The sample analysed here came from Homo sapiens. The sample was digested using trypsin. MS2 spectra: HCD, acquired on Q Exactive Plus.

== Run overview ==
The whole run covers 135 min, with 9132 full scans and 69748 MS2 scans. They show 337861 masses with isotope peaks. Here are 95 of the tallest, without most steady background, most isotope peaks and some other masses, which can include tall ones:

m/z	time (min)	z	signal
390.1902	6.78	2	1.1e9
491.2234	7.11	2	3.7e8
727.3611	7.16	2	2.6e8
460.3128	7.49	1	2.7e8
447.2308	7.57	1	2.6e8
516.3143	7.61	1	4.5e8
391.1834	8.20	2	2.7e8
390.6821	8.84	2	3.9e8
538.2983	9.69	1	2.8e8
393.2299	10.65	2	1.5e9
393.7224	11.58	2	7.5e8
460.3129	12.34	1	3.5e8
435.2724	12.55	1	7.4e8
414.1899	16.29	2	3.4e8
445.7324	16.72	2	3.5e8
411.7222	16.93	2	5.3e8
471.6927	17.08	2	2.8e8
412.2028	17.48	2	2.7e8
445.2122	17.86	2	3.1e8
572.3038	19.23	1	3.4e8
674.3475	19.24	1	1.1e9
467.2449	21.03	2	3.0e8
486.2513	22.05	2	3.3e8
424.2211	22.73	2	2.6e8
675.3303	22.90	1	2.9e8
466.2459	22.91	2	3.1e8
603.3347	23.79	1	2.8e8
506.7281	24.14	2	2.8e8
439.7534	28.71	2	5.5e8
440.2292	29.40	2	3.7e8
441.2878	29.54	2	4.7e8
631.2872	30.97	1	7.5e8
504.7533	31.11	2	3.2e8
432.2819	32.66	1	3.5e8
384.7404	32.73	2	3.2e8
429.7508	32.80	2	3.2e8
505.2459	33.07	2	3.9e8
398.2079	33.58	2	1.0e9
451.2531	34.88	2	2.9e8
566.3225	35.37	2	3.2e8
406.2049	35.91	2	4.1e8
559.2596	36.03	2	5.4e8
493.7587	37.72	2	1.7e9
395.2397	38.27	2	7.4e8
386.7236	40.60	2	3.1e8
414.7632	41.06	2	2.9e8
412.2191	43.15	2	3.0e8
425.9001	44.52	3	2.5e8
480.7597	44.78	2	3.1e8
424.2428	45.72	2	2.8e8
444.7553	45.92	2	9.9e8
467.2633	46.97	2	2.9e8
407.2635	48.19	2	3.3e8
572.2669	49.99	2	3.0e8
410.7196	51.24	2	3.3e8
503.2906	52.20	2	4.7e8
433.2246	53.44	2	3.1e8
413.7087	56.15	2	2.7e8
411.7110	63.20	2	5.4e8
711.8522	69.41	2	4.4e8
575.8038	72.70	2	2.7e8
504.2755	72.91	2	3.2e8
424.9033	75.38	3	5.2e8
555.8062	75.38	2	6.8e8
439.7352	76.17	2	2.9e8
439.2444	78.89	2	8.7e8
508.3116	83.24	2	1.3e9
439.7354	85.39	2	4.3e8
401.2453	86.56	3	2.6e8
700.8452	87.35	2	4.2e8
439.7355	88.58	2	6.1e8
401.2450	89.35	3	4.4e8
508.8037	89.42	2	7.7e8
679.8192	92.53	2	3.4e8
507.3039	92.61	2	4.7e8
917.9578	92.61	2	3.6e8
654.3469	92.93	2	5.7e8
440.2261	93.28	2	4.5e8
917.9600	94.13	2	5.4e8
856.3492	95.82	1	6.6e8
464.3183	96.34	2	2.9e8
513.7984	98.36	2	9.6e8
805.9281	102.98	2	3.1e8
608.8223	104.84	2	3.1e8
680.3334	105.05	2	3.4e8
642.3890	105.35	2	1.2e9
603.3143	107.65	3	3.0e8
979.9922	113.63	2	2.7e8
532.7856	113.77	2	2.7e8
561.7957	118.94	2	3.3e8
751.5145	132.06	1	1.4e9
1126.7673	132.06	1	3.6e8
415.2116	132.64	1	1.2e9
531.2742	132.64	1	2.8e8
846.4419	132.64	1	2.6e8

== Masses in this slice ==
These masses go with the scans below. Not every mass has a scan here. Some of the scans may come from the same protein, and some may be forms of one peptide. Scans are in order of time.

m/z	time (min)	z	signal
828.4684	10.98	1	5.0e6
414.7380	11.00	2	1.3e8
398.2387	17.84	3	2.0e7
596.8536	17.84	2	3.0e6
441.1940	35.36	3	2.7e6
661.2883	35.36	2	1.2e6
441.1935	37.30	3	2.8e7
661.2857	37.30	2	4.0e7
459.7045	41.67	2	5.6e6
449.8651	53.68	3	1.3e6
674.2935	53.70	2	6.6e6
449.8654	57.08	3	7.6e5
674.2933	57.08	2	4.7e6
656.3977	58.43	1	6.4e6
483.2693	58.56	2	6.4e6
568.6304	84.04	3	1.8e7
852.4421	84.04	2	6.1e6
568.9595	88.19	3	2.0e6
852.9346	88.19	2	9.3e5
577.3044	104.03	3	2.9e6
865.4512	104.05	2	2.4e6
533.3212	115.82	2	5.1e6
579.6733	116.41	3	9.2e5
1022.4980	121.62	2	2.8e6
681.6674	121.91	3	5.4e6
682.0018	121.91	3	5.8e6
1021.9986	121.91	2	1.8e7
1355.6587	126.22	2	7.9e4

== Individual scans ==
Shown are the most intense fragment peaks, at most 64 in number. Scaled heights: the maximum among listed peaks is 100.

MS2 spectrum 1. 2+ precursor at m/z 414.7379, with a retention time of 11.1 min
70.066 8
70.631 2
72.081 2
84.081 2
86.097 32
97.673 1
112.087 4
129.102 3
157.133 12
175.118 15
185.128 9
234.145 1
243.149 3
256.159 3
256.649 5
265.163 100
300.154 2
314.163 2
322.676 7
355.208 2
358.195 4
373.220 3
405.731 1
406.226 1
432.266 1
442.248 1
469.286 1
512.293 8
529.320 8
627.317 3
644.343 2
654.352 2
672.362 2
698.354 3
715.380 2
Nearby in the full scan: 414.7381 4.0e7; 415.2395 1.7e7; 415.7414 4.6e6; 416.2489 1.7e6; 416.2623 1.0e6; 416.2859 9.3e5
Peptide: LADPTRR
Certainty: fairly high, 95%
From: Protein LEG1 homolog (LEG1, Q6P5S2) (or a close relative)
Labelled peaks: {"70.07": "Imm-P", "86.10": "Imm-L/I", "112.09": "Imm-R-17", "157.13": "a2", "175.12": "y1", "185.13": "b2", "256.16": "y4-18^2", "256.65": "y4-17^2", "265.16": "y4^2", "300.15": "b3", "314.16": "y5-17^2", "322.68": "y5^2", "355.21": "internal PTR", "358.20": "y6^2", "405.73": "parent-18^2", "406.23": "parent-17^2", "432.27": "y3", "512.29": "y4-17", "529.32": "y4", "627.32": "y5-17", "644.34": "y5", "654.35": "b6", "698.35": "y6-17", "715.38": "y6"}

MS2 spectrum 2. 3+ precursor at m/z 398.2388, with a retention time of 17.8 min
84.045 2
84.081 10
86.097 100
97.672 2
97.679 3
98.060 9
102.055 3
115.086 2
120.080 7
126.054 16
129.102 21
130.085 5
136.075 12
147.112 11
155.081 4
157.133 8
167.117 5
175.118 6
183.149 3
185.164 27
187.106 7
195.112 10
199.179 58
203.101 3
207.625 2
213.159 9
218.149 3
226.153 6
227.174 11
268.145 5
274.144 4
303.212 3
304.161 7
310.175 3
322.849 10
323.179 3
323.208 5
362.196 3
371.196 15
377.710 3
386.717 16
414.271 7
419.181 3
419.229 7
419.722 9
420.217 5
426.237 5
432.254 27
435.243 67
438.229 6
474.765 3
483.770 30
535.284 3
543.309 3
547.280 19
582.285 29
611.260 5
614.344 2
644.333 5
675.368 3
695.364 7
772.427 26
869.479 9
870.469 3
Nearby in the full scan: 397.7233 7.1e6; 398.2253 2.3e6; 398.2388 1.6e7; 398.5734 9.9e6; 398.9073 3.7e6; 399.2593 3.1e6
Peptide: LLPPPKN(deam)ERK
Certainty: high, 99%
From: Protein LEG1 homolog (LEG1, Q6P5S2)
Labelled peaks: {"84.05": "Imm-E-18", "84.08": "Imm-K-17", "86.10": "Imm-L/I", "102.06": "Imm-E", "129.10": "y1-18", "130.09": "y1-17", "147.11": "y1", "167.12": "internal PP-28", "195.11": "internal PP", "199.18": "a2", "207.63": "y3-18^2", "226.15": "internal PK", "227.17": "b2", "274.14": "y4^2", "303.21": "y2", "322.85": "y8^3", "323.21": "internal PPK", "377.71": "y6-18^2", "386.72": "y6^2", "426.24": "y7-18^2", "432.25": "y3", "435.24": "y7^2", "438.23": "internal PPKN(deam)", "474.77": "y8-18^2", "483.77": "y8^2", "535.28": "internal PPPKN(deam)", "547.28": "y4", "675.37": "y5", "772.43": "y6", "869.48": "y7"}

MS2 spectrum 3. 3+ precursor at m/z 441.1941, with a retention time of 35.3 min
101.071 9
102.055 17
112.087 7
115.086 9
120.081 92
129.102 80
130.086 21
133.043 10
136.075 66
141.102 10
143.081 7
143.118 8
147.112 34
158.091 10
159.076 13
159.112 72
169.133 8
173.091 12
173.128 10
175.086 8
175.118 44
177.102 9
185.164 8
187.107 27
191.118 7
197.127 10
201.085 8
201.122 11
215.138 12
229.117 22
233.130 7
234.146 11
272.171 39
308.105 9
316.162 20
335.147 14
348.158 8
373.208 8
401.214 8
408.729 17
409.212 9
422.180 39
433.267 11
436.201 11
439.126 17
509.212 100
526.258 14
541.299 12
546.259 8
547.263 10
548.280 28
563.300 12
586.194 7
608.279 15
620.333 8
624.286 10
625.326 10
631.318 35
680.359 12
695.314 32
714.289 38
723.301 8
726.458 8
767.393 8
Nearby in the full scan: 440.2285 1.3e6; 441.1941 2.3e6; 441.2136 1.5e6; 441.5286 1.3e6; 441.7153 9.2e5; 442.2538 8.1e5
Peptide: KFC(cam)YDVSSC(cam)R
Certainty: high, 99%
From: Protein LEG1 homolog (LEG1, Q6P5S2)
Labelled peaks: {"112.09": "Imm-R-17", "120.08": "Imm-F", "133.04": "Imm-C(cam)", "136.08": "Imm-Y", "158.09": "y1-17", "175.12": "y1", "335.15": "y2", "422.18": "y3", "436.20": "b3", "439.13": "internal C(cam)YD", "509.21": "y4", "586.19": "internal FC(cam)YD", "608.28": "y5", "714.29": "b5", "723.30": "y6"}

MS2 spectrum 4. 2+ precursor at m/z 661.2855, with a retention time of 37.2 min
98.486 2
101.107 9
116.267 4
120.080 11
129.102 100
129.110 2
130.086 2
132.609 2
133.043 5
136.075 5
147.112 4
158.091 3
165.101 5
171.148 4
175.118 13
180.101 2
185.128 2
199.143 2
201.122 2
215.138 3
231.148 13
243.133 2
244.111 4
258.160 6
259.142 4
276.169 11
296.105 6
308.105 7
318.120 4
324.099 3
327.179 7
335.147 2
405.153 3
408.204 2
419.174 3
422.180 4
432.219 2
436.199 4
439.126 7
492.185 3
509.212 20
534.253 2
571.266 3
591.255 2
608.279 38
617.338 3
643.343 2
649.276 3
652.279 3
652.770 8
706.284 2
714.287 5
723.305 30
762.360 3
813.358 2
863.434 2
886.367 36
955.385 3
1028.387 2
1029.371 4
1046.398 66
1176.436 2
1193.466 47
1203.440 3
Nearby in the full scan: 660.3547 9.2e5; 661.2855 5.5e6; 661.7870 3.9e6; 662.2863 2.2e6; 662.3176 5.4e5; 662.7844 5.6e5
Same neutral mass as scan 3, at another charge, but 2 min later. Shared peaks include scan 3's b3, b5, y1, y2, y3, y4, y5 and y6.
Peptide: KFC(cam)YDVSSC(cam)R
Certainty: high, 99%
From: Protein LEG1 homolog (LEG1, Q6P5S2)
Labelled peaks: {"101.11": "a1", "120.08": "Imm-F", "133.04": "Imm-C(cam)", "136.08": "Imm-Y", "158.09": "y1-17", "175.12": "y1", "258.16": "b2-18", "259.14": "b2-17", "276.17": "b2", "296.11": "internal C(cam)Y-28", "308.11": "internal FC(cam)", "318.12": "y2-17", "324.10": "internal C(cam)Y", "335.15": "y2", "405.15": "y3-17", "408.20": "a3", "419.17": "b3-17", "422.18": "y3", "436.20": "b3", "439.13": "internal C(cam)YD", "492.19": "y4-17", "509.21": "y4", "591.26": "y5-17", "608.28": "y5", "652.28": "parent-18^2", "652.77": "parent-17^2", "706.28": "y6-17", "714.29": "b5", "723.31": "y6", "813.36": "b6", "886.37": "y7", "1028.39": "y8-18", "1029.37": "y8-17", "1046.40": "y8", "1176.44": "y9-17", "1193.47": "y9"}

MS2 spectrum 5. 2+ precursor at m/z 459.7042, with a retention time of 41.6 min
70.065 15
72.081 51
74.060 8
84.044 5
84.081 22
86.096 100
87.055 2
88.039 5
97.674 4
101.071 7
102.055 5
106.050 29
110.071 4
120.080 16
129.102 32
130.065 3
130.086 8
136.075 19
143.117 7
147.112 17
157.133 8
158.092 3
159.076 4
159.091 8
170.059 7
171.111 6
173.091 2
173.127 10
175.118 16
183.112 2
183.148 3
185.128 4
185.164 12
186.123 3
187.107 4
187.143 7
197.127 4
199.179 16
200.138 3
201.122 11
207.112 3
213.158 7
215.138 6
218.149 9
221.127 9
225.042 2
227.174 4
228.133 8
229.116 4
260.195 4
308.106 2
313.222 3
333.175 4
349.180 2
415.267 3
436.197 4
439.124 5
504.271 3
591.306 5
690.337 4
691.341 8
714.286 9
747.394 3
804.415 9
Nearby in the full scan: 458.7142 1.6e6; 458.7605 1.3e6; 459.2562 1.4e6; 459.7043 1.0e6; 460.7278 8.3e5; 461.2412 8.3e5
Peptide: KFC(cam)YDVS
Certainty: very low, 30%
Other contenders: something unlisted (medium, 70%)
From: Protein LEG1 homolog (LEG1, Q6P5S2), if the peptide is right
Labelled peaks: {"72.08": "Imm-V", "84.08": "Imm-K-17", "88.04": "y1-18", "106.05": "y1", "120.08": "Imm-F", "136.08": "Imm-Y", "187.11": "y2-18", "436.20": "b3", "714.29": "b5"}

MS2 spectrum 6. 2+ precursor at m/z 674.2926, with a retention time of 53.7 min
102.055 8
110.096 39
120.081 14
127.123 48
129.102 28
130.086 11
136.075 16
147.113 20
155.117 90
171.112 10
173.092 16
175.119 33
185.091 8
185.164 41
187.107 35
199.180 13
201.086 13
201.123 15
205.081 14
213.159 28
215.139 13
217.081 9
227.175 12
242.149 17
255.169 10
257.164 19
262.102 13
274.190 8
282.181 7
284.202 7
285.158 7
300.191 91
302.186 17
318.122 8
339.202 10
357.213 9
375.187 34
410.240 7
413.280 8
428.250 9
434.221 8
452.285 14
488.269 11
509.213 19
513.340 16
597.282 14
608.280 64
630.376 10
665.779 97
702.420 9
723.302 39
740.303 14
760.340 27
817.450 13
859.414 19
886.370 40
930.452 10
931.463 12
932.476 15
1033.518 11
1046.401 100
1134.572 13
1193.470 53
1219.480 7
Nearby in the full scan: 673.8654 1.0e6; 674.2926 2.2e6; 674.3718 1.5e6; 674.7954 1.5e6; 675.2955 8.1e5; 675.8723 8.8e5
Compared with scan 3, this peptide measures about 26.01 Da heavier. The peaks in common include scan 3's y1, y4, y5 and y6. Shifted by that mass: scan 3's b5 to 740.30.
Peptide: (+26)-KFC(cam)YDVSSC(cam)R
Certainty: fairly high, 90%
From: Protein LEG1 homolog (LEG1, Q6P5S2)
Labelled peaks: {"120.08": "Imm-F", "127.12": "a1", "136.08": "Imm-Y", "155.12": "b1", "175.12": "y1", "187.11": "internal VS", "274.19": "a2", "285.16": "b2-17", "302.19": "b2", "318.12": "y2-17", "434.22": "a3", "509.21": "y4", "608.28": "y5", "665.78": "parent-17^2", "723.30": "y6", "740.30": "b5", "886.37": "y7", "1046.40": "y8", "1193.47": "y9"}

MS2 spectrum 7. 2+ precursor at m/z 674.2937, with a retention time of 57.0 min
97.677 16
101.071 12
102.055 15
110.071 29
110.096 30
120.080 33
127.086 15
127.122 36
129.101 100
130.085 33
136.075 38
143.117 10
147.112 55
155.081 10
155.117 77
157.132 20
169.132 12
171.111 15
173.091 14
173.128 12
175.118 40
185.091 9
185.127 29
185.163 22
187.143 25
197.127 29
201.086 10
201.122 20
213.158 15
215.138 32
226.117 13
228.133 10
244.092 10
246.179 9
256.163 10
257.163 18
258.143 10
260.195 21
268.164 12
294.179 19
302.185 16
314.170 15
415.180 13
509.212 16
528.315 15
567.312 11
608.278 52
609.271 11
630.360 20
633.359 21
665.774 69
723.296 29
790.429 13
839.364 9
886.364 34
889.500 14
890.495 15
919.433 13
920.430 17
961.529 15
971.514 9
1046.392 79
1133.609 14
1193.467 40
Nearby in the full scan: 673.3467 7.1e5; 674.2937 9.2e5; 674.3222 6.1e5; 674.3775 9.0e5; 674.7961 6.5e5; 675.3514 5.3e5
The same precursor as scan 6, but 3 min later. Recurring here: scan 6's b2, y1, y4, y5, y6, y7, y8 and y9.
Peptide: (+26)-KFC(cam)YDVSSC(cam)R
Certainty: fairly high, 85%
Other contenders: something unlisted (very low, 15%)
From: Protein LEG1 homolog (LEG1, Q6P5S2)
Labelled peaks: {"120.08": "Imm-F", "127.12": "a1", "136.08": "Imm-Y", "155.12": "b1", "175.12": "y1", "302.19": "b2", "509.21": "y4", "608.28": "y5", "665.77": "parent-17^2", "723.30": "y6", "839.36": "b6", "886.36": "y7", "1046.39": "y8", "1193.47": "y9"}

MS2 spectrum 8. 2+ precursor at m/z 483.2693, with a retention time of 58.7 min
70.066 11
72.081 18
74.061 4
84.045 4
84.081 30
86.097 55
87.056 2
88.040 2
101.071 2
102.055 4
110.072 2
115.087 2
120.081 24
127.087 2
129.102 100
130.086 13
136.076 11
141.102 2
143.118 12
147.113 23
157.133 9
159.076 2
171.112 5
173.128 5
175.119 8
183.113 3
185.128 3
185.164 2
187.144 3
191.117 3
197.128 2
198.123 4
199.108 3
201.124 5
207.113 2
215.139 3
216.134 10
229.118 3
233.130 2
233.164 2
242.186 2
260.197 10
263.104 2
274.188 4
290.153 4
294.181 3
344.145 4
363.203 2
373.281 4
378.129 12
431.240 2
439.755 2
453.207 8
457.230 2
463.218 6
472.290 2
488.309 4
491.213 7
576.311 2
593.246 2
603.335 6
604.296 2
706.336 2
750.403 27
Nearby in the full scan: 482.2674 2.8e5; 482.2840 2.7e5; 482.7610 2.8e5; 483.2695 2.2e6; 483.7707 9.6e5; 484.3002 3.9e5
Peptide: SKFDDLLK
Certainty: high, 99%
From: Protein LEG1 homolog (LEG1, Q6P5S2)
Labelled peaks: {"84.08": "Imm-K-17", "86.10": "Imm-L/I", "88.04": "Imm-D", "120.08": "Imm-F", "129.10": "y1-18", "130.09": "y1-17", "147.11": "y1", "198.12": "b2-18", "199.11": "b2-17", "216.13": "b2", "242.19": "y2-18", "260.20": "y2", "344.15": "internal DDL", "363.20": "b3", "373.28": "y3", "378.13": "internal FDD", "431.24": "y7-17^2", "439.76": "y7^2", "457.23": "internal DDLL", "488.31": "y4", "491.21": "internal FDDL", "603.34": "y5", "706.34": "b6", "750.40": "y6"}

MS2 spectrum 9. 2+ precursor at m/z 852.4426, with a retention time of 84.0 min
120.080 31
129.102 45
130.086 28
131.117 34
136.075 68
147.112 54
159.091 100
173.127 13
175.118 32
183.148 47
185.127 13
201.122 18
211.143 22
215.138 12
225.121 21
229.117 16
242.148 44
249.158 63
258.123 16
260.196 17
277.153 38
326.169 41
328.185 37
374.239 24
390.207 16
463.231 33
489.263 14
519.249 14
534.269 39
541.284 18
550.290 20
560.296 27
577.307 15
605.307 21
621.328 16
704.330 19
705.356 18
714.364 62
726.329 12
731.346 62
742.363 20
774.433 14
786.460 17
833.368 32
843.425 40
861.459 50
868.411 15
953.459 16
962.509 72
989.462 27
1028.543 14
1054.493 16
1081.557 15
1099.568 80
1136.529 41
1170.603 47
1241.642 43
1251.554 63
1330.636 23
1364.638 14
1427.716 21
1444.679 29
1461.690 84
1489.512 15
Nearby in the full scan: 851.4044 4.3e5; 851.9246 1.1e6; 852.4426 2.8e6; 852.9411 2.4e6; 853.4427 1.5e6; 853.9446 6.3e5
Peptide: YLWAAHTSTLADNIK
Certainty: high, 99%
From: Protein LEG1 homolog (LEG1, Q6P5S2)
Labelled peaks: {"129.10": "y1-18", "130.09": "y1-17", "136.08": "Imm-Y", "147.11": "y1", "159.09": "Imm-W", "185.13": "internal LA", "215.14": "internal TL", "249.16": "a2", "258.12": "internal WA", "260.20": "y2", "277.15": "b2", "374.24": "y3", "463.23": "b3", "489.26": "y4", "534.27": "b4", "541.28": "y10-18^2", "550.29": "y10^2", "560.30": "y5", "577.31": "a5", "605.31": "b5", "621.33": "y12^2", "705.36": "y13-18^2", "714.36": "y13^2", "742.36": "b6", "774.43": "y7", "861.46": "y8", "962.51": "y9", "1081.56": "y10-18", "1099.57": "y10", "1170.60": "y11", "1241.64": "y12", "1330.64": "b12", "1427.72": "y13", "1444.68": "b13"}

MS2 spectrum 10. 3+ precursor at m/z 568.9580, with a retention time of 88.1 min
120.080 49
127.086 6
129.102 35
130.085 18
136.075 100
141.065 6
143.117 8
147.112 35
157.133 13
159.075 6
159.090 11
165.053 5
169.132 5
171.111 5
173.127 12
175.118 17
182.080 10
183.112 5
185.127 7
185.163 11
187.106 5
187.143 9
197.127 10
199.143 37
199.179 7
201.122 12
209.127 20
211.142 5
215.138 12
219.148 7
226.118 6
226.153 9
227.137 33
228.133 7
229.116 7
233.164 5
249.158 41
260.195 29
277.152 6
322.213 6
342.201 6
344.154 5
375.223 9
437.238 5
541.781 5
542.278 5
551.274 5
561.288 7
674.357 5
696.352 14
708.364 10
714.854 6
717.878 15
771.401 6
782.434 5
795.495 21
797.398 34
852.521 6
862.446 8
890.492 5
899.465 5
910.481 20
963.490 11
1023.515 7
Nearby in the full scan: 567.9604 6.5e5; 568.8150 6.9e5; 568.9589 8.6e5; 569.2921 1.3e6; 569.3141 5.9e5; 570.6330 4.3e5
Relative to scan 9, the neutral mass is about 0.98 Da heavier. Shared peaks include that scan's b2, y1 and y2. Moved by the same mass, divided by the ion's charge: that scan's y3 to 375.22, y5 to 561.29, y8 to 862.45, y9 to 963.49, y13^2 to 714.85.
Peptide: YLWAAHTSTLADN(deam)IK
Certainty: high, 99%
From: Protein LEG1 homolog (LEG1, Q6P5S2)
Labelled peaks: {"129.10": "y1-18", "130.09": "y1-17", "136.08": "Imm-Y", "147.11": "y1", "159.09": "Imm-W", "249.16": "a2", "260.20": "y2", "277.15": "b2", "375.22": "y3", "561.29": "y5", "714.85": "y13^2", "771.40": "y14^2", "862.45": "y8", "963.49": "y9"}

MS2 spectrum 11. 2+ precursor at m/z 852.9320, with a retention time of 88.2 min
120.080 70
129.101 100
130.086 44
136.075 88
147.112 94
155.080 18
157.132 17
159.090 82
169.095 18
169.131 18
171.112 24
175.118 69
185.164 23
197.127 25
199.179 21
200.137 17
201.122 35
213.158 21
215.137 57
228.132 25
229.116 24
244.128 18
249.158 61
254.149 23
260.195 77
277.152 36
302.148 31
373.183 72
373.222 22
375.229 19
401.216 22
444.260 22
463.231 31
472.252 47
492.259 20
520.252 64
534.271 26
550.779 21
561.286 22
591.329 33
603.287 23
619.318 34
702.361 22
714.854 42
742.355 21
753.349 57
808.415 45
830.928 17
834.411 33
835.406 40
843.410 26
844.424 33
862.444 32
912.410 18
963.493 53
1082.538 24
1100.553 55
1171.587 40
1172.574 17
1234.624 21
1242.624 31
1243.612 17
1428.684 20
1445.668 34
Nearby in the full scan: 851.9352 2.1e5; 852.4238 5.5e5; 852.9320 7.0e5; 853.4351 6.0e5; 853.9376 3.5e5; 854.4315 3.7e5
Same neutral mass as scan 10, at another charge and at about the same time. Shared peaks include scan 10's b2, y1, y2, y5, y8, y9 and y13^2.
Peptide: YLWAAHTSTLADN(deam)IK
Certainty: high, 99%
From: Protein LEG1 homolog (LEG1, Q6P5S2)
Labelled peaks: {"129.10": "y1-18", "130.09": "y1-17", "136.08": "Imm-Y", "147.11": "y1", "159.09": "Imm-W", "197.13": "internal TL-18", "201.12": "internal N(deam)I-28", "215.14": "internal TL", "229.12": "internal N(deam)I", "249.16": "a2", "260.20": "y2", "277.15": "b2", "463.23": "b3", "534.27": "b4", "550.78": "y10^2", "561.29": "y5", "714.85": "y13^2", "742.36": "b6", "843.41": "b7", "862.44": "y8", "963.49": "y9", "1082.54": "y10-18", "1100.55": "y10", "1171.59": "y11", "1242.62": "y12", "1445.67": "b13"}

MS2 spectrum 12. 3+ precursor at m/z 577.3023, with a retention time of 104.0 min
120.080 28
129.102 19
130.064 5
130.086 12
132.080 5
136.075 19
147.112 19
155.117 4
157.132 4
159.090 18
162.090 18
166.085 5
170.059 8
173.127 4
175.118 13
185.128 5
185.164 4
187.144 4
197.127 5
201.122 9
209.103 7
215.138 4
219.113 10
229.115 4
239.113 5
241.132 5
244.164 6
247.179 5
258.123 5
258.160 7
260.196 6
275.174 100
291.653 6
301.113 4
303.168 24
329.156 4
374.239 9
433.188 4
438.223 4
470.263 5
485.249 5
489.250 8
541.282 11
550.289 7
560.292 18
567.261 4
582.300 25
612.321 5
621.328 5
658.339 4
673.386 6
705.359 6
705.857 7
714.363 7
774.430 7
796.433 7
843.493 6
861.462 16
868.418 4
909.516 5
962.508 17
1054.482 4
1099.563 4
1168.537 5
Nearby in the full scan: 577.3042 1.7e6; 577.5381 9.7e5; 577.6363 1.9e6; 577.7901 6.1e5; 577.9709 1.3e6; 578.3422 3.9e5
Relative to scan 9, this peptide measures about 26.01 Da heavier. Shared peaks include scan 9's y2, y3, y7, y8, y9, y10, y10^2 and y13^2. Moved by the same mass: that scan's b2 to 303.17, b3 to 489.25, b4 to 560.29.
Peptide: (+26)-YLWAAHTSTLADNIK
Certainty: fairly high, 85%
Other contenders: something unlisted (very low, 15%)
From: Protein LEG1 homolog (LEG1, Q6P5S2)
Labelled peaks: {"129.10": "y1-18", "130.09": "y1-17", "136.08": "Imm-Y", "147.11": "y1", "157.13": "internal LA-28", "159.09": "Imm-W", "162.09": "a1", "185.13": "internal LA", "187.14": "internal TL-28", "197.13": "internal TL-18", "209.10": "internal AH", "215.14": "internal TL", "239.11": "internal HT", "258.12": "internal WA", "260.20": "y2", "275.17": "a2", "301.11": "internal ADN", "303.17": "b2", "329.16": "internal WAA", "374.24": "y3", "489.25": "b3", "541.28": "y10-18^2", "550.29": "y10^2", "560.29": "b4", "673.39": "y6", "705.36": "y13-18^2", "705.86": "y13-17^2", "714.36": "y13^2", "774.43": "y7", "861.46": "y8", "962.51": "y9", "1099.56": "y10"}

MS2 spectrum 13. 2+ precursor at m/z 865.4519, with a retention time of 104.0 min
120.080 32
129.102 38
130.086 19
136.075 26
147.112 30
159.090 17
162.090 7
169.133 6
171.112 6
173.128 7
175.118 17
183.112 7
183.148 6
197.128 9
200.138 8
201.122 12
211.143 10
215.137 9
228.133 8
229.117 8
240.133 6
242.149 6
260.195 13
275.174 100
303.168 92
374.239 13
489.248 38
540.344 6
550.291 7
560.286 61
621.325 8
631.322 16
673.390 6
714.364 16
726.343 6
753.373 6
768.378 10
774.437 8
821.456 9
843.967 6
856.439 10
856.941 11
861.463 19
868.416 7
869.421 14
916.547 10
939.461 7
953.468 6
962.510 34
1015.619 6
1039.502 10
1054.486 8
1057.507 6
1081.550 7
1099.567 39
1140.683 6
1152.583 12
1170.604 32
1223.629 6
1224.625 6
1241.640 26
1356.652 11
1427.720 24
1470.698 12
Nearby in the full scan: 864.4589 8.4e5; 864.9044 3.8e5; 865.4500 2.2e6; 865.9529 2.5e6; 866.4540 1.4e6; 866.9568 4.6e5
The same neutral mass as scan 12, at another charge and at about the same time. Shared peaks include scan 12's y3, y6, y7, y8, y9, y10, y10^2 and y13^2.
Peptide: (+26)-YLWAAHTSTLADNIK
Certainty: fairly high, 90%
From: Protein LEG1 homolog (LEG1, Q6P5S2)
Labelled peaks: {"129.10": "y1-18", "130.09": "y1-17", "136.08": "Imm-Y", "147.11": "y1", "159.09": "Imm-W", "162.09": "a1", "197.13": "internal TL-18", "200.14": "internal NI-28", "215.14": "internal TL", "228.13": "internal NI", "260.20": "y2", "275.17": "a2", "303.17": "b2", "374.24": "y3", "489.25": "b3", "550.29": "y10^2", "560.29": "b4", "621.33": "b11^2", "631.32": "b5", "673.39": "y6", "714.36": "y13^2", "768.38": "b6", "774.44": "y7", "856.44": "parent-18^2", "856.94": "parent-17^2", "861.46": "y8", "869.42": "b7", "962.51": "y9", "1039.50": "b9-18", "1057.51": "b9", "1081.55": "y10-18", "1099.57": "y10", "1152.58": "b10-18", "1170.60": "b10", "1223.63": "b11-18", "1224.63": "y12-17", "1241.64": "b11", "1356.65": "b12", "1427.72": "y13", "1470.70": "b13"}

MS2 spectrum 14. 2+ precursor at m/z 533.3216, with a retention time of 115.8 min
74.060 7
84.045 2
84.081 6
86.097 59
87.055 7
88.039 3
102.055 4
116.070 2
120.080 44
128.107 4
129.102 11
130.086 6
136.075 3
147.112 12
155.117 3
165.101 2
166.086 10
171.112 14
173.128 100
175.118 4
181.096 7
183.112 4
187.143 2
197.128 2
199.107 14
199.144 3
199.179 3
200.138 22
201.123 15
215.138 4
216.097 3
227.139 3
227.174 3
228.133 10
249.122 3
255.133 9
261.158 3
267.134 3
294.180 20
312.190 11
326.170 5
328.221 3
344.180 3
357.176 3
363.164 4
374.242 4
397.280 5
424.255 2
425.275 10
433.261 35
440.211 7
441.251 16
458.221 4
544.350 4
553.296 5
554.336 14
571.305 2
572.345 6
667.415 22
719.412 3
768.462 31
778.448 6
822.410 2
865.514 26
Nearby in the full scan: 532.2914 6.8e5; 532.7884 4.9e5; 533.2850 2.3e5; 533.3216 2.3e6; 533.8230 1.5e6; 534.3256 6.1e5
Peptide: unknown

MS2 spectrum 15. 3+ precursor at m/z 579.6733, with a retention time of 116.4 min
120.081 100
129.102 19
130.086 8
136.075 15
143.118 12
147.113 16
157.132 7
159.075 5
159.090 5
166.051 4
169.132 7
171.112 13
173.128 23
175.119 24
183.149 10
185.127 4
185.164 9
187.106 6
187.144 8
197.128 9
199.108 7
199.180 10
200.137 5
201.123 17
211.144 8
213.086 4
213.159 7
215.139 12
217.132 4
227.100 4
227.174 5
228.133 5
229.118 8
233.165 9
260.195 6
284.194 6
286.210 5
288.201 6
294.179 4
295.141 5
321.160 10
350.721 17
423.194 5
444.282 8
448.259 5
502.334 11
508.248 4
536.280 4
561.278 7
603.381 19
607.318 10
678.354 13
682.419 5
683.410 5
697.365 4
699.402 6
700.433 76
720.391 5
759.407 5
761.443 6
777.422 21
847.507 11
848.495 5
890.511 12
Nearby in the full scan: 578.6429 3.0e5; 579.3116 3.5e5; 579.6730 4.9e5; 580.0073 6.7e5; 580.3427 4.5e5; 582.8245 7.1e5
Peptide: AVDHLAAVLFPTTLIR
Certainty: high, 99%
From: Protein LEG1 homolog (LEG1, Q6P5S2)
Labelled peaks: {"120.08": "Imm-F", "143.12": "a2", "157.13": "internal LA-28", "171.11": "b2", "175.12": "y1", "185.13": "internal LA", "185.16": "internal VL-28", "187.14": "internal TL-28", "197.13": "internal TL-18", "199.11": "internal PT", "199.18": "internal LI-28", "213.16": "internal VL", "215.14": "internal TL", "227.17": "internal LI", "284.19": "internal AVL", "288.20": "y2", "350.72": "y6^2", "423.19": "b4", "502.33": "y4", "536.28": "b5", "603.38": "y5", "607.32": "b6", "678.35": "b7", "682.42": "y6-18", "683.41": "y6-17", "700.43": "y6", "759.41": "b8-18", "777.42": "b8", "847.51": "y7", "890.51": "b9"}

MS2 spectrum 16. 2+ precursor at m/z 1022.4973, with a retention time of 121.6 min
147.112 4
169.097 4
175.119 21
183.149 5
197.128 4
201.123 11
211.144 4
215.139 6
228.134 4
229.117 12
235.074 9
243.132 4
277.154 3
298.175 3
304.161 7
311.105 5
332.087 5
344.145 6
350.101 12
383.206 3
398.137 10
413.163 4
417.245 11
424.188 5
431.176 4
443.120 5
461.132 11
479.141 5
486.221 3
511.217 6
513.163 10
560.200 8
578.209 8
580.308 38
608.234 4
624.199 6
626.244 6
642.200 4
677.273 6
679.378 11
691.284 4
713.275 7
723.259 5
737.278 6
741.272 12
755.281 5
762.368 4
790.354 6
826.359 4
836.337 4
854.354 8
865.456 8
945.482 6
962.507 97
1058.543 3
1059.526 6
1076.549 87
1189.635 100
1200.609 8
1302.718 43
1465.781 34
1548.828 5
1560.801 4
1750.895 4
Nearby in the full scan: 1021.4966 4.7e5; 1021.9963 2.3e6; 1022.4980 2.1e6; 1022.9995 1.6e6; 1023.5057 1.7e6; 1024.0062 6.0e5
Peptide: VEN(deam)SM(ox)YIINPWVYLER selected as M+1
Certainty: fairly high, 90%
From: Protein LEG1 homolog (LEG1, Q6P5S2)
Labelled peaks: {"175.12": "y1", "201.12": "a2", "215.14": "internal LE-28", "228.13": "internal IN", "229.12": "b2", "235.07": "internal SM(ox)", "243.13": "internal LE", "277.15": "internal YI", "304.16": "y2", "311.11": "internal M(ox)Y", "332.09": "internal N(deam)SM(ox)-18", "344.15": "b3", "350.10": "internal N(deam)SM(ox)", "383.21": "internal PWV", "398.14": "internal SM(ox)Y", "413.16": "b4-18", "417.25": "y3", "424.19": "internal M(ox)YI", "431.18": "b4", "479.14": "internal EN(deam)SM(ox)", "513.16": "internal N(deam)SM(ox)Y", "560.20": "b5-18", "578.21": "b5", "580.31": "y4", "677.27": "b6-64", "679.38": "y5", "713.28": "a6", "723.26": "b6-18", "741.27": "b6", "826.36": "a7", "854.35": "b7", "865.46": "y6", "945.48": "y7-17", "962.51": "y7", "1058.54": "y8-18", "1059.53": "y8-17", "1076.55": "y8", "1189.64": "y9", "1302.72": "y10", "1465.78": "y11"}

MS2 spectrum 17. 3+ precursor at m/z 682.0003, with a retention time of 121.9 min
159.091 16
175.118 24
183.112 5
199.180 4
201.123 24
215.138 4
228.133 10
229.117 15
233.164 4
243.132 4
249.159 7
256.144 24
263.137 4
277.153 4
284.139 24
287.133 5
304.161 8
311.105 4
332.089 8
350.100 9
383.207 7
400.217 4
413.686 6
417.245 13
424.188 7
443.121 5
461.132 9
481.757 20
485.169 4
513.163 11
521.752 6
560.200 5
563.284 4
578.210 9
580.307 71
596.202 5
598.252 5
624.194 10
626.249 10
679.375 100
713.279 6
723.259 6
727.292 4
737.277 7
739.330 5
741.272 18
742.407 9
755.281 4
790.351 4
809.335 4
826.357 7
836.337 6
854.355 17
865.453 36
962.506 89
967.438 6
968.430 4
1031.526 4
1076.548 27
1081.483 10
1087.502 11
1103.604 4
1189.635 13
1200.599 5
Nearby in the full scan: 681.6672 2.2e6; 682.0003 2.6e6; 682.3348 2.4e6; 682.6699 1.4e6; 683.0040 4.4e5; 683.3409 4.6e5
Peptide: VEN(deam)SM(ox)YIINPWVYLER selected as M+1
Certainty: fairly high, 90%
From: Protein LEG1 homolog (LEG1, Q6P5S2)
Labelled peaks: {"159.09": "Imm-W", "175.12": "y1", "201.12": "a2", "215.14": "internal LE-28", "228.13": "internal IN", "229.12": "b2", "243.13": "internal LE", "249.16": "internal YI-28", "256.14": "internal PW-28", "263.14": "internal VY", "277.15": "internal YI", "284.14": "internal PW", "287.13": "y2-17", "304.16": "y2", "311.11": "internal M(ox)Y", "332.09": "internal N(deam)SM(ox)-18", "350.10": "internal N(deam)SM(ox)", "383.21": "internal PWV", "400.22": "y3-17", "417.25": "y3", "424.19": "internal M(ox)YI", "481.76": "y7^2", "513.16": "internal N(deam)SM(ox)Y", "560.20": "b5-18", "563.28": "y4-17", "578.21": "b5", "580.31": "y4", "679.38": "y5", "713.28": "a6", "723.26": "b6-18", "741.27": "b6", "826.36": "a7", "854.36": "b7", "865.45": "y6", "962.51": "y7", "967.44": "b8", "1076.55": "y8", "1081.48": "b9", "1189.64": "y9"}

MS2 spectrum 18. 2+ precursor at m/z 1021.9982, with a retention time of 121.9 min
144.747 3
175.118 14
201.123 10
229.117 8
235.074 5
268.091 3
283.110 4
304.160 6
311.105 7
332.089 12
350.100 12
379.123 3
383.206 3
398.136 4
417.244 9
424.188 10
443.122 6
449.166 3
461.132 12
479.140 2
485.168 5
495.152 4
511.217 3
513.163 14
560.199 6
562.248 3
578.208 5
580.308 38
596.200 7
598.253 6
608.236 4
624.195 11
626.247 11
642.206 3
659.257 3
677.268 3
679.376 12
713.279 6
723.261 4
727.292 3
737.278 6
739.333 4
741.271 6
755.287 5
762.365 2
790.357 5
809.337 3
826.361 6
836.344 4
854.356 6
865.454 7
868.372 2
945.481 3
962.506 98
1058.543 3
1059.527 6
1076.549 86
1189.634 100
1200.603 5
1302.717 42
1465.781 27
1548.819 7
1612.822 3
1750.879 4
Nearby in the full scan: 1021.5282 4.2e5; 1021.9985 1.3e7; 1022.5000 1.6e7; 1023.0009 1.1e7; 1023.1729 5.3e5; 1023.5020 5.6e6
Peptide: VEN(deam)SM(ox)YIINPWVYLER
Certainty: high, 98%
From: Protein LEG1 homolog (LEG1, Q6P5S2)
Labelled peaks: {"175.12": "y1", "201.12": "a2", "229.12": "b2", "235.07": "internal SM(ox)", "283.11": "internal M(ox)Y-28", "304.16": "y2", "311.11": "internal M(ox)Y", "332.09": "internal N(deam)SM(ox)-18", "350.10": "internal N(deam)SM(ox)", "383.21": "internal PWV", "398.14": "internal SM(ox)Y", "417.24": "y3", "424.19": "internal M(ox)YI", "479.14": "internal EN(deam)SM(ox)", "511.22": "internal SM(ox)YI", "513.16": "internal N(deam)SM(ox)Y", "560.20": "b5-18", "578.21": "b5", "580.31": "y4", "679.38": "y5", "713.28": "a6", "723.26": "b6-18", "741.27": "b6", "790.36": "b7-64", "826.36": "a7", "836.34": "b7-18", "854.36": "b7", "865.45": "y6", "945.48": "y7-17", "962.51": "y7", "1058.54": "y8-18", "1059.53": "y8-17", "1076.55": "y8", "1189.63": "y9", "1302.72": "y10", "1465.78": "y11", "1548.82": "y12-64", "1612.82": "y12", "1750.88": "y14-64"}

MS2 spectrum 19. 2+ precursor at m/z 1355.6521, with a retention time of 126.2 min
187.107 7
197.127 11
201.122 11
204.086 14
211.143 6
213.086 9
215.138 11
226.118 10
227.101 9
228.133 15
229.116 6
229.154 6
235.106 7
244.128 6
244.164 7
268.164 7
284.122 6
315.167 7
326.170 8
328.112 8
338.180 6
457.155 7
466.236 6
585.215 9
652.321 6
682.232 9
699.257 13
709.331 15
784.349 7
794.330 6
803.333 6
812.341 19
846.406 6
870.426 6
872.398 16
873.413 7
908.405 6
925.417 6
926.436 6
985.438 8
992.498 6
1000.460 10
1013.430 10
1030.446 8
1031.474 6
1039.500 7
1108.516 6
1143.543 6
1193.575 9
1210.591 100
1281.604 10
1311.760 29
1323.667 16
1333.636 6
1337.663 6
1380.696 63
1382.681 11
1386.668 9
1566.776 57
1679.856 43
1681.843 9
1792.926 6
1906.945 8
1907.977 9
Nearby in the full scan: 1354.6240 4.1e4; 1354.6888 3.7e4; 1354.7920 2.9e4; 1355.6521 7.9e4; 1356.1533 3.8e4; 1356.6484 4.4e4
Peptide: FAPDN(deam)EQN(deam)ILWGLPLQYGWQYR
Certainty: very low, 30%
Other contenders: FAPDNEQN(deam)ILWGLPLQYGWQYR selected as M+1 (very low, 25%); FAPDNEQ(deam)N(deam)ILWGLPLQYGWQYR (very low, 20%); FAPDN(deam)EQNILWGLPLQYGWQYR selected as M+1 (very low, 15%)
From: Protein LEG1 homolog (LEG1, Q6P5S2)
Labelled peaks (top candidate): {"201.12": "internal N(deam)I-28", "211.14": "internal LP", "213.09": "internal PD", "229.12": "internal N(deam)I", "268.16": "internal GLP", "284.12": "internal APD", "328.11": "internal PDN(deam)", "338.18": "y2", "457.16": "internal PDN(deam)E", "466.24": "y3", "585.22": "internal PDN(deam)EQ", "652.32": "y4", "709.33": "y5", "803.33": "b7", "872.40": "y6", "1000.46": "y7", "1013.43": "b9-18", "1193.58": "y9-17", "1210.59": "y9", "1323.67": "y10", "1380.70": "y11", "1566.78": "y12", "1679.86": "y13", "1792.93": "y14", "1907.98": "y15"}

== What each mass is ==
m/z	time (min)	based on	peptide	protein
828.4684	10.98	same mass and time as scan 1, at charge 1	LADPTRR	LEG1 (or a close relative)
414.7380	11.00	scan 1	LADPTRR	LEG1 (or a close relative)
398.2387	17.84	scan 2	LLPPPKN(deam)ERK	LEG1
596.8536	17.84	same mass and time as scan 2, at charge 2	LLPPPKN(deam)ERK	LEG1
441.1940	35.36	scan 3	KFC(cam)YDVSSC(cam)R	LEG1
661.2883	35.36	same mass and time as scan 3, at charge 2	KFC(cam)YDVSSC(cam)R	LEG1
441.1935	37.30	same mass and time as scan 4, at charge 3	KFC(cam)YDVSSC(cam)R	LEG1
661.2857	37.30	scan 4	KFC(cam)YDVSSC(cam)R	LEG1
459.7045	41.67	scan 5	KFC(cam)YDVS (only a guess)	LEG1, if the peptide is right
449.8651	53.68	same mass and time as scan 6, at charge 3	(+26)-KFC(cam)YDVSSC(cam)R	LEG1
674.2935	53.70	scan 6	(+26)-KFC(cam)YDVSSC(cam)R	LEG1
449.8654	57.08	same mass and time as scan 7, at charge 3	(+26)-KFC(cam)YDVSSC(cam)R	LEG1
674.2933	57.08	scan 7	(+26)-KFC(cam)YDVSSC(cam)R	LEG1
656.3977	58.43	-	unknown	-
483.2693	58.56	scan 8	SKFDDLLK	LEG1
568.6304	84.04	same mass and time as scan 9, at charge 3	YLWAAHTSTLADNIK	LEG1
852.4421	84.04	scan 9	YLWAAHTSTLADNIK	LEG1
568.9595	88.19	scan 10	YLWAAHTSTLADN(deam)IK	LEG1
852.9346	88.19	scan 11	YLWAAHTSTLADN(deam)IK	LEG1
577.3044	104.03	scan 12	(+26)-YLWAAHTSTLADNIK	LEG1
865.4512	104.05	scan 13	(+26)-YLWAAHTSTLADNIK	LEG1
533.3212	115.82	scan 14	unknown	-
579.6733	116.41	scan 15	AVDHLAAVLFPTTLIR	LEG1
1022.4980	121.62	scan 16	VEN(deam)SM(ox)YIINPWVYLER selected as M+1	LEG1
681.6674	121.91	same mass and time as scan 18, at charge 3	VEN(deam)SM(ox)YIINPWVYLER	LEG1
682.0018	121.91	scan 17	VEN(deam)SM(ox)YIINPWVYLER selected as M+1	LEG1
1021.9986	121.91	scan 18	VEN(deam)SM(ox)YIINPWVYLER	LEG1
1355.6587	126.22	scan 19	FAPDN(deam)EQN(deam)ILWGLPLQYGWQYR (modification uncertain)	LEG1

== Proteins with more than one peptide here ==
- Scans 1, 2, 3, 4, 6, 7, 8, 9, 10, 11, 12, 13, 15, 16, 17, 18 and 19: 8 peptides of Protein LEG1 homolog (LEG1, Q6P5S2). These scans cover residues 45-60, 78-99, 103-109, 158-176, 198-220 and 243-258 of its 330 residues. 1 of the peptides could also come from a close relative. Scan 5 may belong here too.